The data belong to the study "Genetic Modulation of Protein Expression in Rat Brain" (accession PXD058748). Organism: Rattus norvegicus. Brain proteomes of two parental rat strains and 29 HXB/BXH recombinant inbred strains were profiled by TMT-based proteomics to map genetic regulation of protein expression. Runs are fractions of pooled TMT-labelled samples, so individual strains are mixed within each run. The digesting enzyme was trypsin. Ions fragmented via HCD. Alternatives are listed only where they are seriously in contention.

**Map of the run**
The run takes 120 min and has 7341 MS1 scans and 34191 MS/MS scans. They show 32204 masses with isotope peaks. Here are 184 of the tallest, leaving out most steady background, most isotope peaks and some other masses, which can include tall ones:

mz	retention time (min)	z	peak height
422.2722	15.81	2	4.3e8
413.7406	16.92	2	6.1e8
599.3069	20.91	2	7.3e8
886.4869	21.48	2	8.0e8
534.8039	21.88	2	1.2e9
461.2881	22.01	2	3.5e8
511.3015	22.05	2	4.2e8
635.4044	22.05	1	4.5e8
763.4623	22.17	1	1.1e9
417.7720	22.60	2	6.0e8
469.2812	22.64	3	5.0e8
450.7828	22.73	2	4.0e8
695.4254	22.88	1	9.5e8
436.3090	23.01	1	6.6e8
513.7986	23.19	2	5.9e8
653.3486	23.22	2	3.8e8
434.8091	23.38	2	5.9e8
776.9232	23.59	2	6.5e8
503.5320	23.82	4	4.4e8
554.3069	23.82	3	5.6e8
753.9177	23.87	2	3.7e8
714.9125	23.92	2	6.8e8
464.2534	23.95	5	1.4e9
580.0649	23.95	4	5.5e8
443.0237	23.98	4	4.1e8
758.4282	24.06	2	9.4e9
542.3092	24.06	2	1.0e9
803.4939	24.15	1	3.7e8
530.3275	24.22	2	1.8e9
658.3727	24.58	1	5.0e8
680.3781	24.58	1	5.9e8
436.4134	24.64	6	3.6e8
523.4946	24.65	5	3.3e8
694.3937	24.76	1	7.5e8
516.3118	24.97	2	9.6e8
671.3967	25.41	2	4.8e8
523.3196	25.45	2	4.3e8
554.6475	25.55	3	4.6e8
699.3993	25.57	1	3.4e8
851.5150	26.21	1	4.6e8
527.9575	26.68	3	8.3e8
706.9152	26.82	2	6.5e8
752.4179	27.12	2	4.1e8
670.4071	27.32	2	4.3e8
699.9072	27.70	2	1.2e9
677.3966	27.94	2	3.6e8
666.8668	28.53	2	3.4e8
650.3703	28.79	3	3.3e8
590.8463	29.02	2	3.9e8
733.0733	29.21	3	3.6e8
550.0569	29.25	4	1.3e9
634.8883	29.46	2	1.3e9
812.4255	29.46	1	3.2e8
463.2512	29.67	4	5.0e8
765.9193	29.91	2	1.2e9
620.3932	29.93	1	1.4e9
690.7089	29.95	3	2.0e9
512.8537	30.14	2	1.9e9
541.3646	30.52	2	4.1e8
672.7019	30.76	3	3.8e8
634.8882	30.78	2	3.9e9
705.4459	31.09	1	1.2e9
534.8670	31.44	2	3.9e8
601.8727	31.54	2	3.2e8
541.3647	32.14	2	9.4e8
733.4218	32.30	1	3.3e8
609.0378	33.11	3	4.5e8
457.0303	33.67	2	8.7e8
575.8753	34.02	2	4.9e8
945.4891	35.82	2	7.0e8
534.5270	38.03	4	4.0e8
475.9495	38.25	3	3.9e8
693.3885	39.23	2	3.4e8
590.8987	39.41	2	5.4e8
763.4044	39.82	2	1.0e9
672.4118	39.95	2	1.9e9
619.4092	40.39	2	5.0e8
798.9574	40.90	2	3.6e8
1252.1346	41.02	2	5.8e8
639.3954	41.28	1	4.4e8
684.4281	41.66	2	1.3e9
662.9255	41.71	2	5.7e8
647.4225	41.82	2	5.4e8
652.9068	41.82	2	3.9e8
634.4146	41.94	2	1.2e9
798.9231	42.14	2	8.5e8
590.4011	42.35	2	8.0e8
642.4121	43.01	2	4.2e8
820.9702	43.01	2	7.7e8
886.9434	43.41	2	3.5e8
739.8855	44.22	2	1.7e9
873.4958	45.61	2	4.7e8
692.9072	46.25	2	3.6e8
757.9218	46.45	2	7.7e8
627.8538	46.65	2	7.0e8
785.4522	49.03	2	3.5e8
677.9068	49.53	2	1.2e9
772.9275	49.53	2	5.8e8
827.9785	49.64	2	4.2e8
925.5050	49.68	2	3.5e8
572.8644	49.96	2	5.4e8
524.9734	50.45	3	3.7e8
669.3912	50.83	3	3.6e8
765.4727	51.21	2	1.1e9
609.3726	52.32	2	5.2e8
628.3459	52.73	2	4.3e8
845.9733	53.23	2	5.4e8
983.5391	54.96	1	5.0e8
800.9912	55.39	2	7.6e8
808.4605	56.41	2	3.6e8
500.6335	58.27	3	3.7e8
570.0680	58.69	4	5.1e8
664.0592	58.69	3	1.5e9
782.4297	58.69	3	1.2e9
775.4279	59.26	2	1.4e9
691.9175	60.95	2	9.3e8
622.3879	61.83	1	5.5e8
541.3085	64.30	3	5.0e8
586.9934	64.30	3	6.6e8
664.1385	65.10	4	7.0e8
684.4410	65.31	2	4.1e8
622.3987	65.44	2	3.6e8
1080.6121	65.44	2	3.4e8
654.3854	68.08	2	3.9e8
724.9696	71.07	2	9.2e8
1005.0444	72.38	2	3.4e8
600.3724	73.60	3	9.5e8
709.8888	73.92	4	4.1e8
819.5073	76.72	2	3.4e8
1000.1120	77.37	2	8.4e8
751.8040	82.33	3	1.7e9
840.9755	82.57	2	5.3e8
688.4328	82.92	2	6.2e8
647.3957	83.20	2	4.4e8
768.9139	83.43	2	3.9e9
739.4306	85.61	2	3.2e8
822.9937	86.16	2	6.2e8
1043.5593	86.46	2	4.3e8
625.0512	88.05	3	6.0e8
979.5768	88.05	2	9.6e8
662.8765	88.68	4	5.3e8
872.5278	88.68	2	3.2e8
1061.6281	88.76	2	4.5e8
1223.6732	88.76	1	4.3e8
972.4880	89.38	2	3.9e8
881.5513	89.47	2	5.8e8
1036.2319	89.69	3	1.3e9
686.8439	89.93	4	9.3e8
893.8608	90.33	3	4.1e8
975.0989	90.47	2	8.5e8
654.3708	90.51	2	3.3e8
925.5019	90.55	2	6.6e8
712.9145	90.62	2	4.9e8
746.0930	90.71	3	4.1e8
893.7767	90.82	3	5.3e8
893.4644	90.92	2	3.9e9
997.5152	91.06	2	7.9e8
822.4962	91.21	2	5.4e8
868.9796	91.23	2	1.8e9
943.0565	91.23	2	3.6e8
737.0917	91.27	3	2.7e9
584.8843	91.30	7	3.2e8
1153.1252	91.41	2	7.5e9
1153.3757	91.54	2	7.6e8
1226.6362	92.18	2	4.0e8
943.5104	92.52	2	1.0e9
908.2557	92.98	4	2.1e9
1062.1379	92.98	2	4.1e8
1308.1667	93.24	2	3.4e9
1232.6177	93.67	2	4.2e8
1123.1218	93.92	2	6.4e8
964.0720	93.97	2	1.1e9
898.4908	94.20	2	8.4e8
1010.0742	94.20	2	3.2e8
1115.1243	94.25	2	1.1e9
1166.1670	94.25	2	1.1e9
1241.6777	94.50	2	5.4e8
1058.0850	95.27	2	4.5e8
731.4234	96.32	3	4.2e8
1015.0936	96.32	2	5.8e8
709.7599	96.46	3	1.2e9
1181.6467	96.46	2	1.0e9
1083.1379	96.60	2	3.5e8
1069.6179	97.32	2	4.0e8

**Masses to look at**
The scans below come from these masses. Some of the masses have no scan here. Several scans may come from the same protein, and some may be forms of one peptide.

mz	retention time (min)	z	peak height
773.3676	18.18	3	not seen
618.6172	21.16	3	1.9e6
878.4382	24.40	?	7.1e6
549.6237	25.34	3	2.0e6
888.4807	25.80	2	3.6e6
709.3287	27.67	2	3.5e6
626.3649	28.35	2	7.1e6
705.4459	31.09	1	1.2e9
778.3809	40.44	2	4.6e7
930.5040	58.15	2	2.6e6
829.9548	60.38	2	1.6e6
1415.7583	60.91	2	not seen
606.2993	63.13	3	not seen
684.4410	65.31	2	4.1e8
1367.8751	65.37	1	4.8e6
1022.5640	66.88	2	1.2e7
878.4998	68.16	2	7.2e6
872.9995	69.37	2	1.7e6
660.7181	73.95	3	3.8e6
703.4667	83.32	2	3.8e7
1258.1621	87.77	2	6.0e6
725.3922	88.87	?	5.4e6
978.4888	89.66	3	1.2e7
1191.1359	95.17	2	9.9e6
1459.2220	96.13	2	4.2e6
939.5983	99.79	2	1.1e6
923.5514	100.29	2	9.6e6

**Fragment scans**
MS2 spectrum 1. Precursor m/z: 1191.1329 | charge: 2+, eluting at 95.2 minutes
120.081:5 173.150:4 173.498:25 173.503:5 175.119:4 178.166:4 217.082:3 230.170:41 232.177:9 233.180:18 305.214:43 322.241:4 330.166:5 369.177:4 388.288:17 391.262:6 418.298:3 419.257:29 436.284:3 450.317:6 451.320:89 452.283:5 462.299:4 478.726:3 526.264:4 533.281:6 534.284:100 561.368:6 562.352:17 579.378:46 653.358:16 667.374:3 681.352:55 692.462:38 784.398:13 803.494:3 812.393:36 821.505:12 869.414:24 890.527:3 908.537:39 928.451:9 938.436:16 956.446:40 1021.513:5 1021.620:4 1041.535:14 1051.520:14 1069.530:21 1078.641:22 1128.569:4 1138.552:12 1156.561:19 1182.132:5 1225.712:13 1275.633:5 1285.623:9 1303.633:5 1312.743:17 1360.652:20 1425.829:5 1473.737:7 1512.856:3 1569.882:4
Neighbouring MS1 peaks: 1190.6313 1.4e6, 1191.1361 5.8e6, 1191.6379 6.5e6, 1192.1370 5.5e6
Putative peptide: (+304.21)-NDFMGSLSFGISELQK(+304.21)
How sure: 99%
Annotation:
Imm-F: 120.08
int(SE): 217.08
cleaved tag: 305.21
int(ISE): 330.17
a1: 391.26
b1: 419.26
y1: 451.32
b2: 534.28
y2-18: 561.37
y2-17: 562.35
y2: 579.38
a3: 653.36
b3: 681.35
y3: 692.46
a4: 784.40
y4-18: 803.49
b4: 812.39
y4: 821.51
b5: 869.41
y5-18: 890.53
y5: 908.54
a6: 928.45
b6-18: 938.44
b6: 956.45
y6: 1021.62
a7: 1041.54
b7-18: 1051.52
b7: 1069.53
y7: 1078.64
a8: 1128.57
b8-18: 1138.55
b8: 1156.56
prec-18^2+: 1182.13
y8: 1225.71
a9: 1275.63
b9-18: 1285.62
b9: 1303.63
y9: 1312.74
b10: 1360.65
y10: 1425.83
b11: 1473.74
y11: 1512.86
y12: 1569.88

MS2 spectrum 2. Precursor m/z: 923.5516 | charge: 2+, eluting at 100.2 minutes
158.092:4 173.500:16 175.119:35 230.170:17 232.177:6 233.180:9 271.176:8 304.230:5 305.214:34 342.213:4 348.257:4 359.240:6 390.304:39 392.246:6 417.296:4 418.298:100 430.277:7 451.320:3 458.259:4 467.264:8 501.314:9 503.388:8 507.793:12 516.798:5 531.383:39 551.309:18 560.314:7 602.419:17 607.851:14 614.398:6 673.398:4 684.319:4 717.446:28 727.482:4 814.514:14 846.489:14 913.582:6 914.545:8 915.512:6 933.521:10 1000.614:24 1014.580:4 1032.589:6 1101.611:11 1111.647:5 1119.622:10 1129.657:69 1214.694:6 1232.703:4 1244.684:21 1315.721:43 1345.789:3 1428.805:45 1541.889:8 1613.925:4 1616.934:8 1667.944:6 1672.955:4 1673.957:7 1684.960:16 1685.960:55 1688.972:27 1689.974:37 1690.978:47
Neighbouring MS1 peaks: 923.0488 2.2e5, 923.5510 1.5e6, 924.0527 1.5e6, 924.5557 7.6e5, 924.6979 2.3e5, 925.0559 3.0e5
Putative peptide: (+304.21)-LIADESVSLLAAALR
How sure: 99%
Annotation:
y1-17: 158.09
y1: 175.12
y2-17: 271.18
cleaved tag: 305.21
y3-17: 342.21
y3: 359.24
a1: 390.30
b1: 418.30
y4: 430.28
y5: 501.31
a2: 503.39
b2: 531.38
b3: 602.42
y6: 614.40
b4: 717.45
y7: 727.48
y8: 814.51
b5: 846.49
y9: 913.58
prec-18^2+: 914.55
b6-18: 915.51
b6: 933.52
y10: 1000.61
b7-18: 1014.58
b7: 1032.59
b8-18: 1101.61
y11-18: 1111.65
b8: 1119.62
y11: 1129.66
b9-18: 1214.69
b9: 1232.70
y12: 1244.68
y13: 1315.72
b10: 1345.79
y14: 1428.81

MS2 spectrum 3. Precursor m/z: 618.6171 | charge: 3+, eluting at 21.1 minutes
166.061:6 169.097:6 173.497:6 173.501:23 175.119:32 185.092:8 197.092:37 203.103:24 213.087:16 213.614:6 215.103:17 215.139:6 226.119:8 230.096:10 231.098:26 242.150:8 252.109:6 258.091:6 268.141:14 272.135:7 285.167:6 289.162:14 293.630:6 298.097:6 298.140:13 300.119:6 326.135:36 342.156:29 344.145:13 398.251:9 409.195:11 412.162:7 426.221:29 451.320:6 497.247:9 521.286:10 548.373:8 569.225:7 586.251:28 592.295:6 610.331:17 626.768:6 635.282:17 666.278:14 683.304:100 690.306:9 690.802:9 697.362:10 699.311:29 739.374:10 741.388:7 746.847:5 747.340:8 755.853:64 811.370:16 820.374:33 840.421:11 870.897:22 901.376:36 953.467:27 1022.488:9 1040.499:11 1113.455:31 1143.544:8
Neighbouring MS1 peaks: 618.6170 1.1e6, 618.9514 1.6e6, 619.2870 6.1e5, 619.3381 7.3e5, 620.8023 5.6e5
Putative peptide: (+42.01)-ATELQRPDSMPC(+57.02)HNR
How sure: 99%
Annotation:
y1: 175.12
int(PD-28): 185.09
b2-18: 197.09
int(TE-28): 203.10
int(PD): 213.09
y3^2+: 213.61
b2: 215.10
int(PC(+57.02)-28): 230.10
int(TE): 231.10
int(LQ): 242.15
int(HN): 252.11
int(PC(+57.02)): 258.09
y2-17: 272.14
int(QR): 285.17
y2: 289.16
y4^2+: 293.63
int(C(+57.02)H): 298.10
int(PDS): 300.12
b3-18: 326.14
y5^2+: 342.16
b3: 344.15
int(LQR): 398.25
y3-17: 409.20
y3: 426.22
int(QRPD): 497.25
y4-17: 569.23
y4: 586.25
y10-17^2+: 626.77
y10^2+: 635.28
y5-17: 666.28
y5: 683.30
y11-18^2+: 690.31
y11-17^2+: 690.80
y11^2+: 699.31
b6: 741.39
y12-18^2+: 746.85
y12-17^2+: 747.34
y12^2+: 755.85
y13-18^2+: 811.37
y13^2+: 820.37
y14^2+: 870.90
y7: 901.38
b8: 953.47
b9-18: 1022.49
b9: 1040.50
y9: 1113.46

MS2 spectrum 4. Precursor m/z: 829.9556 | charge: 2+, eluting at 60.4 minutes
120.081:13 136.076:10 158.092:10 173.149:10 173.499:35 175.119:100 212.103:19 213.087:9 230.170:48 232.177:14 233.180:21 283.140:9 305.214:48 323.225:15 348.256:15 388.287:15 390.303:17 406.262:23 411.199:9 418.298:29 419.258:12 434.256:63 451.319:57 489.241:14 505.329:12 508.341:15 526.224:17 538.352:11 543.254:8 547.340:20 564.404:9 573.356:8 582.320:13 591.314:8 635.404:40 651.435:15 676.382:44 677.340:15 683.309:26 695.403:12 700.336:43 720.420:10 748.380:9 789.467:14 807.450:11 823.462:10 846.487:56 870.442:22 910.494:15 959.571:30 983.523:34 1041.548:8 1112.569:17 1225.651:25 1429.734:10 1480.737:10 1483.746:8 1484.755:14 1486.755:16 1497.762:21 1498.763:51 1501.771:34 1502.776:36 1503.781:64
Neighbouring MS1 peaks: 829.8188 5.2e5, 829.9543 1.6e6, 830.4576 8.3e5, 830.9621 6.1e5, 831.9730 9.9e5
Putative peptide: (+304.21)-EIEIGIPNAQDR
How sure: 99%
Annotation:
y1-17: 158.09
y1: 175.12
int(PNA): 283.14
cleaved tag: 305.21
a1: 406.26
int(PNAQ): 411.20
b1: 434.26
y4: 489.24
int(PNAQD): 526.22
b2: 547.34
b3: 676.38
y6-17: 683.31
y6: 700.34
b4: 789.47
b5: 846.49
y8: 870.44
b6: 959.57
y9: 983.52
y10: 1112.57
y11: 1225.65

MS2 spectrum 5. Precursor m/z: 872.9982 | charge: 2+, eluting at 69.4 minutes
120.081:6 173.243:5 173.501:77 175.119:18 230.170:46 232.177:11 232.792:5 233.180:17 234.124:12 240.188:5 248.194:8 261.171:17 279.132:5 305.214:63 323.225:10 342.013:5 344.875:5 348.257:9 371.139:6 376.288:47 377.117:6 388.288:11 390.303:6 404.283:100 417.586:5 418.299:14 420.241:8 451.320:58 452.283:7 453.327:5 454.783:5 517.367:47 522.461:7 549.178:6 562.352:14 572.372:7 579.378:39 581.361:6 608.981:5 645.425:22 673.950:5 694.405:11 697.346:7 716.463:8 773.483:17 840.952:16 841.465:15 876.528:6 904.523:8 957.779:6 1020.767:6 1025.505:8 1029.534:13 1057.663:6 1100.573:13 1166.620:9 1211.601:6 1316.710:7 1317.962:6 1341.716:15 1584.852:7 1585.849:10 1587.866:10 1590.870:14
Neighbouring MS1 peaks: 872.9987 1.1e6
Putative peptide: (+304.21)-VIQAGMFDQK(+304.21)
How sure: 99%
Annotation:
Imm-F: 120.08
cleaved tag: 305.21
a1: 376.29
b1: 404.28
y1: 451.32
b2: 517.37
y2-17: 562.35
y2: 579.38
b3: 645.43
y3: 694.41
b4: 716.46
b5: 773.48
a6: 876.53
b6: 904.52
y6: 1029.53
y7: 1100.57
b8: 1166.62
y8-17: 1211.60
y9: 1341.72

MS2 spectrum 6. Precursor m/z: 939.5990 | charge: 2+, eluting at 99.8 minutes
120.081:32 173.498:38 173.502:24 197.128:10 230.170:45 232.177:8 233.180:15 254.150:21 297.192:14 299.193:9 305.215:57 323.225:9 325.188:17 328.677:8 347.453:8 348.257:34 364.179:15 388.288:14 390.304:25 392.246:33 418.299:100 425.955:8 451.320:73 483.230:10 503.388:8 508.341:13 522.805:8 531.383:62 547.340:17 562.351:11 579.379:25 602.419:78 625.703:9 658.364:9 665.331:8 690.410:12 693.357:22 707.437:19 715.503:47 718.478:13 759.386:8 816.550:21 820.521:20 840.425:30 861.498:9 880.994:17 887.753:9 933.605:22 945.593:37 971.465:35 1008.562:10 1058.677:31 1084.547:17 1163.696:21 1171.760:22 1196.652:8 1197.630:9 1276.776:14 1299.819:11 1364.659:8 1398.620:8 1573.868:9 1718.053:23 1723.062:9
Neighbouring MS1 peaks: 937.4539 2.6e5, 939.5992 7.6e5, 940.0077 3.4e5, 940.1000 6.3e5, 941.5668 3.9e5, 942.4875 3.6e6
Putative peptide: (+304.21)-LLAITELLQQK(+304.21)
How sure: 99%
Annotation:
cleaved tag: 305.22
a1: 390.30
b1: 418.30
y1: 451.32
a2: 503.39
b2: 531.38
y2-17: 562.35
y2: 579.38
b3: 602.42
y3-17: 690.41
y3: 707.44
b4: 715.50
b5: 816.55
y4: 820.52
y5: 933.61
b6: 945.59
b7: 1058.68
y7: 1163.70
b8: 1171.76
y8: 1276.78
b9: 1299.82

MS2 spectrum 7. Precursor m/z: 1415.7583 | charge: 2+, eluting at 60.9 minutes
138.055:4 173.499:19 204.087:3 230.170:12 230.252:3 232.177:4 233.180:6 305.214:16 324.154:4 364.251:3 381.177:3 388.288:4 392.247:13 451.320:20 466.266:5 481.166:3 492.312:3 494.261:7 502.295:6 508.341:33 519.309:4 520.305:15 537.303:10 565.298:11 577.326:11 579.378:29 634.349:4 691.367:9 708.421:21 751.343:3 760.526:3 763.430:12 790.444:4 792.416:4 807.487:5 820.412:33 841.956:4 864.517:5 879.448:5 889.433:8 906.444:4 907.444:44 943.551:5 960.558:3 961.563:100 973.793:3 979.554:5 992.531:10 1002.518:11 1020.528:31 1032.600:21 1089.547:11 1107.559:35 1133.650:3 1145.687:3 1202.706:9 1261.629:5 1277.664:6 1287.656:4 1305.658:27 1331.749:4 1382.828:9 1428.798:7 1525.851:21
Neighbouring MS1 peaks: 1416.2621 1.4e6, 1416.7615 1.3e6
Putative peptide: (+304.21)-SQGGGESISPTPPEGLAPGVEAGK(+304.21)
How sure: 99%
Annotation:
cleaved tag: 305.21
int(PPE): 324.15
a1: 364.25
int(PPEG): 381.18
b1: 392.25
y1: 451.32
a2: 492.31
int(PPEGL): 494.26
b2-18: 502.30
y2: 508.34
b2: 520.31
int(PPEGLA): 565.30
b3: 577.33
y3: 579.38
b4: 634.35
b5: 691.37
y4: 708.42
y13^2+: 763.43
a6: 792.42
y5: 807.49
b6: 820.41
y6: 864.52
a7: 879.45
b7-18: 889.43
b7: 907.44
y7-18: 943.55
y7: 961.56
a8: 992.53
b8-18: 1002.52
b8: 1020.53
y8: 1032.60
b9-18: 1089.55
b9: 1107.56
y9: 1145.69
y10: 1202.71
a11: 1277.66
b11-18: 1287.66
b11: 1305.66
y11: 1331.75
y12: 1428.80
y13: 1525.85

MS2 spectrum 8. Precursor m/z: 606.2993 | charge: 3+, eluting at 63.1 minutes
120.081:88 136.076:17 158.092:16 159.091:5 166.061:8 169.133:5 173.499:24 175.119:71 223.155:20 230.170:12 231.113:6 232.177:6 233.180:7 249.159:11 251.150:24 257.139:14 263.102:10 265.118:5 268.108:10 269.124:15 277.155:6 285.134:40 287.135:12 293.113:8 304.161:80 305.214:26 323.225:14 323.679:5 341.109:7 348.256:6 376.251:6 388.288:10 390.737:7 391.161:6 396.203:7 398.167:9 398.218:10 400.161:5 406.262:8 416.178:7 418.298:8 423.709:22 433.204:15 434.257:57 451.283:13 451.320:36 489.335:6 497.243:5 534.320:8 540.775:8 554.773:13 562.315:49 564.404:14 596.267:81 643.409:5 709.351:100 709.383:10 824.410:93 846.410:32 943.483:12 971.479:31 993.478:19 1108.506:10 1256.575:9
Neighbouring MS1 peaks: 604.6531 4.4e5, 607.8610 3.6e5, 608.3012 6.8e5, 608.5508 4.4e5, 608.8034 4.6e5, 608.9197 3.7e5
Putative peptide: (+304.21)-EQFDFHLYEER
How sure: 99%
Annotation:
Imm-F: 120.08
Imm-Y: 136.08
y1-17: 158.09
y1: 175.12
int(HL-28): 223.16
int(LY-28): 249.16
int(HL): 251.15
int(FH-28): 257.14
int(FD): 263.10
int(YE-28): 265.12
int(LY): 277.16
int(FH): 285.13
y2-17: 287.14
int(YE): 293.11
y2: 304.16
cleaved tag: 305.21
int(QFD): 391.16
int(FHL): 398.22
int(DFH): 400.16
a1: 406.26
y3-17: 416.18
y6^2+: 423.71
y3: 433.20
b1: 434.26
y7^2+: 497.24
a2: 534.32
b6^2+: 554.77
b2: 562.32
y4: 596.27
y5: 709.35
b3: 709.38
b4: 824.41
y6: 846.41
a5: 943.48
b5: 971.48
y7: 993.48
y8: 1108.51

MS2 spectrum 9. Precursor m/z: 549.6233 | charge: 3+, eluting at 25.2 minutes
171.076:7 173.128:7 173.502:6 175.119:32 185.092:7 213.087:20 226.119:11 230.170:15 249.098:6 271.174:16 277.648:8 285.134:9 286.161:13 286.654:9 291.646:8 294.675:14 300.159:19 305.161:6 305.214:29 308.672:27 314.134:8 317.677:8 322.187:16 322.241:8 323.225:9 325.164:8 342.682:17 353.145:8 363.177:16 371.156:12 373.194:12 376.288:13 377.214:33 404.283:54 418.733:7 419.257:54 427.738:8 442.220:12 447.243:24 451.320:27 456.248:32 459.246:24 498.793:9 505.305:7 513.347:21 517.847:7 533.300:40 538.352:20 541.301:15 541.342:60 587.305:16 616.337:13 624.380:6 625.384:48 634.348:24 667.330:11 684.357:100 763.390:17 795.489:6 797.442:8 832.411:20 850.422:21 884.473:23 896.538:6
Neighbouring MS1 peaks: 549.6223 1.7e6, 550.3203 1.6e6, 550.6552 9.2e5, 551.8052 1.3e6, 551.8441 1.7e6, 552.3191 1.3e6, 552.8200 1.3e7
Putative peptide: (+304.21)-NNTESLPQHFR
How sure: 99%
Annotation:
y1: 175.12
y2-17: 305.16
cleaved tag: 305.21
y2: 322.19
y5^2+: 342.68
int(PQH): 363.18
b1: 419.26
y3-17: 442.22
y3: 459.25
a2: 505.31
b2: 533.30
y4: 587.31
b3-18: 616.34
b3: 634.35
y5-17: 667.33
y5: 684.36
b4: 763.39
y6: 797.44
b5-18: 832.41
b5: 850.42
y7: 884.47

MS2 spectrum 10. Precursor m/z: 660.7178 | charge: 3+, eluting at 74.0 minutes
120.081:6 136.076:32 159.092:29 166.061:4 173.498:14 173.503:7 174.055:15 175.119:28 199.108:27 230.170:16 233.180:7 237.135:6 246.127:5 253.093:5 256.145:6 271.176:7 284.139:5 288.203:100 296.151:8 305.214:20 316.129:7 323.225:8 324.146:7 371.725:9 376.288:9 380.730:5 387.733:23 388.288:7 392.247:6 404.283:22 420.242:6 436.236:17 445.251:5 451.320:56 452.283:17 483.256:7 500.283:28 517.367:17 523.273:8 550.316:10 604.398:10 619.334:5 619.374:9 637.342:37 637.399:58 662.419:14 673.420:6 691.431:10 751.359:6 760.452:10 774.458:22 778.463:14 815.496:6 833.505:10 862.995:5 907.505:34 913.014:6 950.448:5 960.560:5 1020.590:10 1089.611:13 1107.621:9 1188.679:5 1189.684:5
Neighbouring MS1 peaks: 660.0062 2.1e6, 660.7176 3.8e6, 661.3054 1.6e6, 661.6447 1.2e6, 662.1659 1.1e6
Putative peptide: (+304.21)-VLSSSEISVHWK(+304.21)
How sure: 99%
Annotation:
Imm-W: 159.09
cleaved tag: 305.21
a1: 376.29
y3^2+: 387.73
b1: 404.28
y1: 451.32
b2: 517.37
b3: 604.40
y2: 637.40
b4-18: 673.42
b4: 691.43
b5-18: 760.45
y3: 774.46
b5: 778.46
b6: 907.51
y5: 960.56
b7: 1020.59
b8-18: 1089.61
b8: 1107.62
b9-18: 1188.68
b9-18 isotope: 1189.68

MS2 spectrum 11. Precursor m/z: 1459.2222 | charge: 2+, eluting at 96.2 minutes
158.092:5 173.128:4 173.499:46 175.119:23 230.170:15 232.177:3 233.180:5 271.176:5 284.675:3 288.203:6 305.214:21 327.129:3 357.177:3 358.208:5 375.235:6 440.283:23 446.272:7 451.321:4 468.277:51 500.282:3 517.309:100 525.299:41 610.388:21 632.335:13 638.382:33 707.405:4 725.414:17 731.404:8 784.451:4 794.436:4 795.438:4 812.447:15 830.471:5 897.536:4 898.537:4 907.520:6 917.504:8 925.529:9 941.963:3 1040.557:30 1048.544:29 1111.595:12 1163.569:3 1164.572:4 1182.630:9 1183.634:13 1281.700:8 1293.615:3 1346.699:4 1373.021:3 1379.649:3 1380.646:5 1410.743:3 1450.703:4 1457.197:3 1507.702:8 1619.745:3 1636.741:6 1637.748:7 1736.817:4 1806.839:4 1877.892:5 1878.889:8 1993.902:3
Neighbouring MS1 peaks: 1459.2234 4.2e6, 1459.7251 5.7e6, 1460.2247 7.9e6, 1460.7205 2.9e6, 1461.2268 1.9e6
Putative peptide: (+304.21)-YGISSLDAAVEGASEDMSVVDAASLR
How sure: 99%
Annotation:
y1-17: 158.09
y1: 175.12
y2-17: 271.18
y2: 288.20
cleaved tag: 305.21
int(DAAV): 357.18
y3-17: 358.21
y3: 375.24
a1: 440.28
y4: 446.27
b1: 468.28
y5-17: 500.28
y5: 517.31
b2: 525.30
a3: 610.39
y6: 632.34
b3: 638.38
b4-18: 707.41
b4: 725.41
y7: 731.40
a5: 784.45
b5-18: 794.44
b5: 812.45
y8: 830.47
a6: 897.54
a6 isotope: 898.54
b6-18: 907.52
y9: 917.50
b6: 925.53
b7: 1040.56
y10: 1048.54
b8: 1111.60
y11: 1163.57
y11 isotope: 1164.57
b9: 1182.63
b9 isotope: 1183.63
b10: 1281.70
y13: 1379.65
b11: 1410.74
y15: 1507.70
y16: 1636.74
y16 isotope: 1637.75
y18: 1806.84
y19: 1877.89
y19 isotope: 1878.89

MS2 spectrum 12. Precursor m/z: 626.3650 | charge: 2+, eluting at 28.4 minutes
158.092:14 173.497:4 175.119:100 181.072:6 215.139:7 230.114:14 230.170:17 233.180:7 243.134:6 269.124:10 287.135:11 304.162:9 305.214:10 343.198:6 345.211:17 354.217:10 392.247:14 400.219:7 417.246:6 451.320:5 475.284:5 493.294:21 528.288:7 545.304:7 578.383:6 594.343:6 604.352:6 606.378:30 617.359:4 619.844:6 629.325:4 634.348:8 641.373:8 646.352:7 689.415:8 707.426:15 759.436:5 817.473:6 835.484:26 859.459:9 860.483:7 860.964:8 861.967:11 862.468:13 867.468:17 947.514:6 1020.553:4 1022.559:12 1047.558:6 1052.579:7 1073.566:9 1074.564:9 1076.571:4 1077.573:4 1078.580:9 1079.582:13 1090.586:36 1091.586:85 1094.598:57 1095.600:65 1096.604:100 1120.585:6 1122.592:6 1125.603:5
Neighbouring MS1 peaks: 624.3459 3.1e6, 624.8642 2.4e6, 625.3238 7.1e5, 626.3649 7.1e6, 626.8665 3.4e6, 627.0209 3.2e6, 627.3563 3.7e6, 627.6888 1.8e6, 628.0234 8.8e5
Putative peptide: (+304.21)-STITQIER
How sure: 99%
Annotation:
y1-17: 158.09
y1: 175.12
y2-17: 287.14
y2: 304.16
cleaved tag: 305.21
int(ITQ): 343.20
b1: 392.25
y3-17: 400.22
y3: 417.25
b2-18: 475.28
b2: 493.29
y4: 545.30
a3: 578.38
b3: 606.38
prec-18^2+: 617.36
y5-17: 629.33
y5: 646.35
b4-18: 689.42
b4: 707.43
y6: 759.44
b5-18: 817.47
b5: 835.48
y7: 860.48

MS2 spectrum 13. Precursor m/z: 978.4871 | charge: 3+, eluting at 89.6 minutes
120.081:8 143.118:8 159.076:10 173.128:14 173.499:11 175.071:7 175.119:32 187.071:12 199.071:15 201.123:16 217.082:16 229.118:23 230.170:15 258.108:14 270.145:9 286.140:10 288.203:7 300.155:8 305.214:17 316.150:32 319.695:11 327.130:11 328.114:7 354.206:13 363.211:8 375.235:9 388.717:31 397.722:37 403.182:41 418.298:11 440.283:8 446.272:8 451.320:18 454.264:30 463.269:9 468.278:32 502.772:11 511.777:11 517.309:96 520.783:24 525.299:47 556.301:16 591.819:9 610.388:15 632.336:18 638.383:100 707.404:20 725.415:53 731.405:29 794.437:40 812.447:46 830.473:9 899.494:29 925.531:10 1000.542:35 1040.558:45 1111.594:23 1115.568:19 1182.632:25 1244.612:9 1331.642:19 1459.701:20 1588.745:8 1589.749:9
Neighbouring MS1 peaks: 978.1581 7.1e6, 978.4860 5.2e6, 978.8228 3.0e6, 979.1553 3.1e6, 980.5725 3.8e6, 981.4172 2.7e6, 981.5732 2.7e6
Against scan 11, the neutral mass is about 16.01 Da heavier. Shared peaks include that scan's y1, y2, y3, y4, y5, y6, y7 and y8.
Putative peptide: (+304.21)-YGISSLDAAVEGASEDM(+15.99)SVVDAASLR
How sure: 99%
Annotation:
int(AS): 159.08
int(IS-28): 173.13
int(SS): 175.07
y1: 175.12
int(DA): 187.07
int(SE-18): 199.07
int(IS): 201.12
int(SE): 217.08
int(LD): 229.12
int(DAA): 258.11
int(VEG): 286.14
y2: 288.20
int(LDA): 300.16
cleaved tag: 305.21
int(SLD): 316.15
y3: 375.24
int(SSLD): 403.18
a1: 440.28
y4: 446.27
b1: 468.28
y5: 517.31
b2: 525.30
a3: 610.39
y6: 632.34
b3: 638.38
b4-18: 707.40
b4: 725.42
y7: 731.41
b5-18: 794.44
b5: 812.45
y8: 830.47
y9-18: 899.49
b6: 925.53
y10-64: 1000.54
b7: 1040.56
b8: 1111.59
y11-64: 1115.57
b9: 1182.63
y12-64: 1244.61
y13-64: 1331.64
y15-64: 1459.70
y16-64: 1588.75
y16-64 isotope: 1589.75

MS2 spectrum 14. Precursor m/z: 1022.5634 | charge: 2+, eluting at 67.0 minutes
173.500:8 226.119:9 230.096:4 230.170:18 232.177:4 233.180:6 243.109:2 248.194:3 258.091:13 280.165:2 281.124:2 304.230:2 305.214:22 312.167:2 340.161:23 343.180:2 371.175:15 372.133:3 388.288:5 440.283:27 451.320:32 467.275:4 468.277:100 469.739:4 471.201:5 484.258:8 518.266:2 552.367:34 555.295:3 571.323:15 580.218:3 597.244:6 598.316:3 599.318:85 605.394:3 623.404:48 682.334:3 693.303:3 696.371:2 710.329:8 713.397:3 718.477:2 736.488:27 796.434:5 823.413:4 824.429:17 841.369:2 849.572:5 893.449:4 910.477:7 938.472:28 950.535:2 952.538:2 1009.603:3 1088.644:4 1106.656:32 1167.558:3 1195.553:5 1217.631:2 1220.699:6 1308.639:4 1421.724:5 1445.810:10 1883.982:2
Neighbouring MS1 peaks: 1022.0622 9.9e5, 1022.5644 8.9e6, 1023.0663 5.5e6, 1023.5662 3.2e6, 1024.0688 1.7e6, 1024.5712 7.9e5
Putative peptide: (+304.21)-YMPQNPC(+57.02)IIATK(+304.21)
How sure: 99%
Annotation:
int(PQ): 226.12
int(PC(+57.02)-28): 230.10
int(QN): 243.11
int(PC(+57.02)): 258.09
cleaved tag: 305.21
int(PQN): 340.16
int(PC(+57.02)I): 371.18
int(NPC(+57.02)): 372.13
a1: 440.28
y1: 451.32
b1: 468.28
int(MPQN): 471.20
int(PC(+57.02)II): 484.26
y2: 552.37
int(PC(+57.02)IIA): 555.30
a2: 571.32
int(PQNPC(+57.02)): 597.24
b2: 599.32
y3-18: 605.39
y3: 623.40
b3: 696.37
int(PQNPC(+57.02)I): 710.33
y4-18: 718.48
y4: 736.49
a4: 796.43
b4: 824.43
y5: 849.57
a5: 910.48
b5: 938.47
y6: 1009.60
y7-18: 1088.64
y7: 1106.66
a7: 1167.56
b7: 1195.55
y8: 1220.70
b8: 1308.64
b9: 1421.72
y10: 1445.81

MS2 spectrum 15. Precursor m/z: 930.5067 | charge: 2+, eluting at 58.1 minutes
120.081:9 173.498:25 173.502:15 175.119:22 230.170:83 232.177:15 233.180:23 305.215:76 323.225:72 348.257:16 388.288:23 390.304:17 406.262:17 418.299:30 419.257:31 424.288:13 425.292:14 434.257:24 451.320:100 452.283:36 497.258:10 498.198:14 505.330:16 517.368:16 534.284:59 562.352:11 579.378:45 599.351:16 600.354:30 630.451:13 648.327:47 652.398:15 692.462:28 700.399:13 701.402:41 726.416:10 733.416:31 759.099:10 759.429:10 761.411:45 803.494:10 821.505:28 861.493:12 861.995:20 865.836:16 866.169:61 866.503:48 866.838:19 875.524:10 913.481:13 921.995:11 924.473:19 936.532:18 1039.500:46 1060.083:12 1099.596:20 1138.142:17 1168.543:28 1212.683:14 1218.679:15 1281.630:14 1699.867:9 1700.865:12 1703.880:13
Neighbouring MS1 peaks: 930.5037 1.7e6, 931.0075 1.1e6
Putative peptide: (+304.21)-NDNIYDELQK(+304.21)
How sure: 99%
Annotation:
cleaved tag: 305.22
b1: 419.26
y1: 451.32
b2: 534.28
y2-17: 562.35
y2: 579.38
b3: 648.33
y3: 692.46
a4: 733.42
b4: 761.41
y4-18: 803.49
y4: 821.51
prec-17^2+: 922.00
b5: 924.47
y5: 936.53
b6: 1039.50
y6: 1099.60
b7: 1168.54
y7: 1212.68
b8: 1281.63

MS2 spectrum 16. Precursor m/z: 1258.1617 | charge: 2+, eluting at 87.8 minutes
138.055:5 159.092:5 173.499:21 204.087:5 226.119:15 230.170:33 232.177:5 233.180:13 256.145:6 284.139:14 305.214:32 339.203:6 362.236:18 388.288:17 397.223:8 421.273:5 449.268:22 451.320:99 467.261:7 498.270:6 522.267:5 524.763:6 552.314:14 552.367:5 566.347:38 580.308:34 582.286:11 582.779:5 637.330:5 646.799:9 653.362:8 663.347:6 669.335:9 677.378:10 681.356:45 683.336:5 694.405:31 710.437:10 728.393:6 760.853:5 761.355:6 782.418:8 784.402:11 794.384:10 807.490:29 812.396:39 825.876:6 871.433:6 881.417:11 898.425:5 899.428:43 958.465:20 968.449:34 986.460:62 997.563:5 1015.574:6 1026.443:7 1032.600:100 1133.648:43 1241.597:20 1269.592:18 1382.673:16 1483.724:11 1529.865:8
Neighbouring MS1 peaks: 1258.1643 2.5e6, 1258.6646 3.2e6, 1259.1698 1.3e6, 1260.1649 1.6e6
Putative peptide: (+304.21)-GSMTMSSPWITPQLQDK(+304.21)
How sure: 99%
Annotation:
Imm-W: 159.09
int(PQ): 226.12
int(PW-28): 256.15
int(PW): 284.14
cleaved tag: 305.21
int(PQL): 339.20
b1: 362.24
int(PWI): 397.22
a2: 421.27
b2: 449.27
y1: 451.32
int(PQLQ): 467.26
int(PWIT): 498.27
a3: 552.31
y2: 566.35
b3: 580.31
int(PQLQD): 582.29
a4: 653.36
b4-18: 663.35
y3-17: 677.38
b4: 681.36
y3: 694.41
a5: 784.40
b5-18: 794.38
y4: 807.49
b5: 812.40
a6: 871.43
b6-18: 881.42
b6: 899.43
a7: 958.47
b7-18: 968.45
b7: 986.46
y6-17: 1015.57
y6: 1032.60
y7: 1133.65
a9: 1241.60
b9: 1269.59
b10: 1382.67
b11: 1483.72
y10: 1529.87

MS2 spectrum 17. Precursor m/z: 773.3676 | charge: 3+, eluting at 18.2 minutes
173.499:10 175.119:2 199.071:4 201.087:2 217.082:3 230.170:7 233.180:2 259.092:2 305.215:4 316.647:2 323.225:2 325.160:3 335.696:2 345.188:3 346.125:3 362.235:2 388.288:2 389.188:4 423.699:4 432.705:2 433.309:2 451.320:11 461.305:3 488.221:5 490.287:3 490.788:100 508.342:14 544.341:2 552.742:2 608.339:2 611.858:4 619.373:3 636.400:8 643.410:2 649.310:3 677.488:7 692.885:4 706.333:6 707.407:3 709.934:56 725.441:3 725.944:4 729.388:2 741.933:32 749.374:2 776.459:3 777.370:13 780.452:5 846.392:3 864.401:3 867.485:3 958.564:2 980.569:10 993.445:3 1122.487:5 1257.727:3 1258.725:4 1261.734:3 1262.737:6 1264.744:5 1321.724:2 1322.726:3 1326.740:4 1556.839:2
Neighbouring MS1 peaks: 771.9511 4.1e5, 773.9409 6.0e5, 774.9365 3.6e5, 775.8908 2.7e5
Putative peptide: (+304.21)-DNDGASEEAEESGSQGK(+304.21)
How sure: 99%
Annotation:
cleaved tag: 305.22
y1-18: 433.31
y1: 451.32
y2: 508.34
y3-17: 619.37
y3: 636.40
b3: 649.31
b4: 706.33
a5: 749.37
b5: 777.37
y5: 780.45
b6-18: 846.39
b6: 864.40
y6: 867.49
b7: 993.45
b8: 1122.49

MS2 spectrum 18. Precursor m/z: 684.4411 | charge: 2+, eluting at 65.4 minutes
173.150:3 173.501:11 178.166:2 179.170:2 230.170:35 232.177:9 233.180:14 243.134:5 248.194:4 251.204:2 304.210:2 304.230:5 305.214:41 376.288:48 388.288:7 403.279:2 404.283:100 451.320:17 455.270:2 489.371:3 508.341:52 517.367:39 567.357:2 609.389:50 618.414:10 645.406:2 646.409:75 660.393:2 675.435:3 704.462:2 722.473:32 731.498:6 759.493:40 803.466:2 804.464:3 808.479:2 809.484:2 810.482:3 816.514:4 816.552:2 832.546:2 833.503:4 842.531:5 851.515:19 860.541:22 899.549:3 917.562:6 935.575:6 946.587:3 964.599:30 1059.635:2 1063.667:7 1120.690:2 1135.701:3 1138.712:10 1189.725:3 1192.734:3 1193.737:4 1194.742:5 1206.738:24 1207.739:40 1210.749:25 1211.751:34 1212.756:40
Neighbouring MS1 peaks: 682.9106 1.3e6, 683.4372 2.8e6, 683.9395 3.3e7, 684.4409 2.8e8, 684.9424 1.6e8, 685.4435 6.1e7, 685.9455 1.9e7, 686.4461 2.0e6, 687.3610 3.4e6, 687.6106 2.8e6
Putative peptide: (+304.21)-VLELTGK(+304.21)
How sure: 99%
Annotation:
int(LE): 243.13
cleaved tag: 305.21
a1: 376.29
b1: 404.28
y1: 451.32
a2: 489.37
y2: 508.34
b2: 517.37
y3: 609.39
a3: 618.41
b3: 646.41
prec-18^2+: 675.44
y4-18: 704.46
y4: 722.47
a4: 731.50
b4: 759.49
a5: 832.55
y5-18: 833.50
b5-18: 842.53
y5: 851.52
b5: 860.54
b6-18: 899.55
b6: 917.56
y6-18: 946.59
y6: 964.60

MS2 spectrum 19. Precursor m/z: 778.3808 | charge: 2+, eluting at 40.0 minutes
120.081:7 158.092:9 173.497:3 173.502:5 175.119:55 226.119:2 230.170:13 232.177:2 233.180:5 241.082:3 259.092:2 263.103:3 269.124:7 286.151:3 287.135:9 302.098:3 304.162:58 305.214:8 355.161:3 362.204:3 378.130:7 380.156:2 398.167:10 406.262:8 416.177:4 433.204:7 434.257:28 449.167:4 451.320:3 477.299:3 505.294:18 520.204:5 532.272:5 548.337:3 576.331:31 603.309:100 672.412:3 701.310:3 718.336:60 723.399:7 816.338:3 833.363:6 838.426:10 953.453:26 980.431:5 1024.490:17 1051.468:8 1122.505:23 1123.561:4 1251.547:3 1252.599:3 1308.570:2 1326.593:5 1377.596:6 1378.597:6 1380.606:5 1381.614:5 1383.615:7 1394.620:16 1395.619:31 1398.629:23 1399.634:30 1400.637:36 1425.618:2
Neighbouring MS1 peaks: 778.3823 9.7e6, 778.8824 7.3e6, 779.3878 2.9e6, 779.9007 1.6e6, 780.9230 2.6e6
Putative peptide: (+304.21)-EAAFDDAVEER
How sure: 99%
Annotation:
Imm-F: 120.08
y1-17: 158.09
y1: 175.12
int(EE-18): 241.08
int(EE): 259.09
int(FD): 263.10
y2-18: 286.15
y2-17: 287.14
int(DDA): 302.10
y2: 304.16
cleaved tag: 305.21
int(FDD): 378.13
a1: 406.26
y3-17: 416.18
y3: 433.20
b1: 434.26
int(AFDD): 449.17
a2: 477.30
b2: 505.29
y4: 532.27
a3: 548.34
b3: 576.33
y5: 603.31
y6-17: 701.31
y6: 718.34
b4: 723.40
y7-17: 816.34
y7: 833.36
b5: 838.43
b6: 953.45
y8: 980.43
b7: 1024.49
y9: 1051.47
y10: 1122.51
b8: 1123.56
b9: 1252.60

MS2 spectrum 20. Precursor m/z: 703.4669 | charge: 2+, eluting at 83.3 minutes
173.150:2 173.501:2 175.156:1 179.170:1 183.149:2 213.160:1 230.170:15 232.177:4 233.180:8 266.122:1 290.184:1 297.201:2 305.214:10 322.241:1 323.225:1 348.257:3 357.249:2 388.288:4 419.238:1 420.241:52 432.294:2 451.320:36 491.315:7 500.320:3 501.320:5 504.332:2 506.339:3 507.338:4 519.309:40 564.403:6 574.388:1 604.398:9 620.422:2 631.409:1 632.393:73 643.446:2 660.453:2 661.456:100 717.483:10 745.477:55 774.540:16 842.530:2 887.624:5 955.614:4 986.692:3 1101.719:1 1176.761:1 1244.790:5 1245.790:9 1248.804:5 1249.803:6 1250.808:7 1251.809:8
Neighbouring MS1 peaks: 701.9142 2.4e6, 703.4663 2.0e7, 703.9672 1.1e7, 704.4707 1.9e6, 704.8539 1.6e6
Putative peptide: (+304.21)-DVLLPLK(+304.21)
How sure: 90%
Annotation:
int(VL): 213.16
cleaved tag: 305.21
b1: 420.24
y1: 451.32
a2: 491.32
b2: 519.31
y2: 564.40
a3: 604.40
b3: 632.39
y3-18: 643.45
y3: 661.46
a4: 717.48
b4: 745.48
y4: 774.54
b5: 842.53
y5: 887.62
b6: 955.61
y6: 986.69

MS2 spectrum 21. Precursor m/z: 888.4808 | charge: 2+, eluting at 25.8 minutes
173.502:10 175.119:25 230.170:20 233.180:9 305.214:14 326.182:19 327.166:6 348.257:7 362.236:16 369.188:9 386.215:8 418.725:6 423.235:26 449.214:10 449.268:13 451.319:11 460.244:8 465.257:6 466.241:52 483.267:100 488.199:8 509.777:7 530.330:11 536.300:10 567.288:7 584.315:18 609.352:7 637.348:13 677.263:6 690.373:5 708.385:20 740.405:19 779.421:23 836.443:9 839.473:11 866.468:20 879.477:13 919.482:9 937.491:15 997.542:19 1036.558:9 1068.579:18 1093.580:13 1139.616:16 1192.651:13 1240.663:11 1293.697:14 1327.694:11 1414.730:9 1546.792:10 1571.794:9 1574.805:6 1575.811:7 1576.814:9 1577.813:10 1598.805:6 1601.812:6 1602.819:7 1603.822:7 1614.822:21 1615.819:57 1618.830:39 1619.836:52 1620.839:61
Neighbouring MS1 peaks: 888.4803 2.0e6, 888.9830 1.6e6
Putative peptide: (+304.21)-GSSTAAGTVGVTPPGGR
How sure: 99%
Annotation:
y1: 175.12
cleaved tag: 305.21
b1: 362.24
y4-17: 369.19
y4: 386.22
b2: 449.27
y5-17: 466.24
y5: 483.27
b3: 536.30
y6-17: 567.29
y6: 584.32
a4: 609.35
b4: 637.35
b5-18: 690.37
b5: 708.39
y8: 740.41
b6: 779.42
b7: 836.44
y9: 839.47
prec-18^2+: 879.48
b8-18: 919.48
b8: 937.49
y11: 997.54
b9: 1036.56
y12: 1068.58
b10: 1093.58
y13: 1139.62
b11: 1192.65
y14: 1240.66
b12: 1293.70
y15: 1327.69
y16: 1414.73

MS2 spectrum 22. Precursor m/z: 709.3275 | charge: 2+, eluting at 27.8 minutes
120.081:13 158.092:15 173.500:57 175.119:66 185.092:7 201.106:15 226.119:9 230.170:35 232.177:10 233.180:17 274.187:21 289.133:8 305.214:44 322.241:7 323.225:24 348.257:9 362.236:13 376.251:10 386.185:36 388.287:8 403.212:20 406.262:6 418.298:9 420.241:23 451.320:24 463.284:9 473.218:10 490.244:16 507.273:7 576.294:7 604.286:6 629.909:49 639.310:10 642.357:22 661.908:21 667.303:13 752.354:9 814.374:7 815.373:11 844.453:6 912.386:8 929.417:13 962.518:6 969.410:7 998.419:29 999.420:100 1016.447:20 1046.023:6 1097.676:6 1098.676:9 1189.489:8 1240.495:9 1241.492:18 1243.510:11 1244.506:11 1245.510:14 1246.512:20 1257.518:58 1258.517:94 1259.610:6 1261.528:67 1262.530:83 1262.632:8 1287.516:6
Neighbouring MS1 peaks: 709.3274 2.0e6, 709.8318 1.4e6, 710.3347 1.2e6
Putative peptide: (+304.21)-DSC(+57.02)FNSPMR
How sure: 99%
Annotation:
Imm-F: 120.08
y1-17: 158.09
y1: 175.12
y2-17: 289.13
cleaved tag: 305.21
y3-17: 386.19
y3: 403.21
b1: 420.24
y4-17: 473.22
y4: 490.24
b2: 507.27
y5: 604.29
a3: 639.31
b3: 667.30
b4: 814.37
y8: 998.42

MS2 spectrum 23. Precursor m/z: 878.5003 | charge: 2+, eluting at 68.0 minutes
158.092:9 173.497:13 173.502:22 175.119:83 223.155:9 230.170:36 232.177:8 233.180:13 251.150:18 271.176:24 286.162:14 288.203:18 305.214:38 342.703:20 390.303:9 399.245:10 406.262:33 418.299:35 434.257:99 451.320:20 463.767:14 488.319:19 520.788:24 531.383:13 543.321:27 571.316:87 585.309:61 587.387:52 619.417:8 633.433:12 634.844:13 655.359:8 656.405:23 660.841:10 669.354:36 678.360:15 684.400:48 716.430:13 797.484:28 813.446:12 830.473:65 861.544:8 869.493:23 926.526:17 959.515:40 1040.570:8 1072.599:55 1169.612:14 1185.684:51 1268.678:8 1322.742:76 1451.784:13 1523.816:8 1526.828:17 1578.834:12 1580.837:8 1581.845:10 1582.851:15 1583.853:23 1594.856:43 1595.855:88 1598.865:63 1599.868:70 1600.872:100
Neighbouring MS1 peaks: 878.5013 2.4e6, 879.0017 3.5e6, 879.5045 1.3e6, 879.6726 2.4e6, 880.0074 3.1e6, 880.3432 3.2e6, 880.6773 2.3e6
Putative peptide: (+304.21)-EHLIENEVSILR
How sure: 99%
Annotation:
y1-17: 158.09
y1: 175.12
int(HL-28): 223.16
int(HL): 251.15
y2-17: 271.18
y2: 288.20
cleaved tag: 305.21
a1: 406.26
b1: 434.26
y4: 488.32
b6^2+: 520.79
a2: 543.32
b2: 571.32
b7^2+: 585.31
y5: 587.39
b8^2+: 634.84
a3: 656.41
b9-18^2+: 669.35
b9^2+: 678.36
b3: 684.40
y6: 716.43
b4: 797.48
y7-17: 813.45
y7: 830.47
prec-18^2+: 869.49
b5: 926.53
y8: 959.52
b6: 1040.57
y9: 1072.60
b7: 1169.61
y10: 1185.68
b8: 1268.68
y11: 1322.74

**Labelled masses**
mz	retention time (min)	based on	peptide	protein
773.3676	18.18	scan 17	(+304.21)-DNDGASEEAEESGSQGK(+304.21)	Ppm1b
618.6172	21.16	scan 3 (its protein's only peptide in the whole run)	(+42.01)-ATELQRPDSMPC(+57.02)HNR	Uprt (rests on one peptide)
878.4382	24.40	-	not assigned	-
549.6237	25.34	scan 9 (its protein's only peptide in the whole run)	(+304.21)-NNTESLPQHFR	Lima1 (rests on one peptide)
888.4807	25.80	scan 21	(+304.21)-GSSTAAGTVGVTPPGGR	Mctp1
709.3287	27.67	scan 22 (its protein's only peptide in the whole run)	(+304.21)-DSC(+57.02)FNSPMR	Il1rap (rests on one peptide)
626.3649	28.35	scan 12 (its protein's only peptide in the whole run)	(+304.21)-STITQIER	Slco1c1 (rests on one peptide)
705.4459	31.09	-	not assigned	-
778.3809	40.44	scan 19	(+304.21)-EAAFDDAVEER	Rbbp7
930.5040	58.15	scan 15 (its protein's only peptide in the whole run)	(+304.21)-NDNIYDELQK(+304.21)	Fhit (rests on one peptide)
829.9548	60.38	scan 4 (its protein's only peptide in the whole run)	(+304.21)-EIEIGIPNAQDR	Afg2a (rests on one peptide)
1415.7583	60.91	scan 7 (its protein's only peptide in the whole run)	(+304.21)-SQGGGESISPTPPEGLAPGVEAGK(+304.21)	Abr (rests on one peptide)
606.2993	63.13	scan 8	(+304.21)-EQFDFHLYEER	Mctp1
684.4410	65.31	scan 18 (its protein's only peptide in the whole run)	(+304.21)-VLELTGK(+304.21)	ES1 protein homolog, mitochondrial (P56571) (rests on one peptide)
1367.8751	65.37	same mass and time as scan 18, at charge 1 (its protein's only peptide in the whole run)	(+304.21)-VLELTGK(+304.21)	ES1 protein homolog, mitochondrial (P56571) (rests on one peptide)
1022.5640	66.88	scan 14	(+304.21)-YMPQNPC(+57.02)IIATK(+304.21)	Rbbp7
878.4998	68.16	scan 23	(+304.21)-EHLIENEVSILR	Dclk2
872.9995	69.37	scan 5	(+304.21)-VIQAGMFDQK(+304.21)	Smarca4
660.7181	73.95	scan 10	(+304.21)-VLSSSEISVHWK(+304.21)	Cntn1
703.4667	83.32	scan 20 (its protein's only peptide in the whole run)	(+304.21)-DVLLPLK(+304.21)	Ube2j1 (rests on one peptide)
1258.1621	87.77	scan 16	(+304.21)-GSMTMSSPWITPQLQDK(+304.21)	Mthfd1l
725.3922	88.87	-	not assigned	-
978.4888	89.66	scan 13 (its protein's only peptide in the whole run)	(+304.21)-YGISSLDAAVEGASEDM(+15.99)SVVDAASLR	Mff (rests on one peptide)
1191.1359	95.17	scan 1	(+304.21)-NDFMGSLSFGISELQK(+304.21)	Prkcb
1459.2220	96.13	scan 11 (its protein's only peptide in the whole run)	(+304.21)-YGISSLDAAVEGASEDMSVVDAASLR	Mff (rests on one peptide)
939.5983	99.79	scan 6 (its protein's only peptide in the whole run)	(+304.21)-LLAITELLQQK(+304.21)	Rasa1 (rests on one peptide)
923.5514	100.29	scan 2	(+304.21)-LIADESVSLLAAALR	Mthfd1l

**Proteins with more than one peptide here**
- Scans 2 and 16: 2 peptides of Monofunctional C1-tetrahydrofolate synthase, mitochondrial (Mthfd1l, B2GUZ3). These scans cover residues 243-259 and 311-325 of its 977 residues.
- Scans 8 and 21: 2 peptides of Multiple C2 and transmembrane domain-containing protein 1 (Mctp1, D4ABL6). These scans cover residues 130-146 and 466-476 of its 946 residues.
- Scans 14 and 19: 2 peptides of RB binding protein 4, chromatin remodeling factor (Rbbp7, A0A8I6AQI0). These scans cover residues 5-15 and 132-143 of its 489 residues.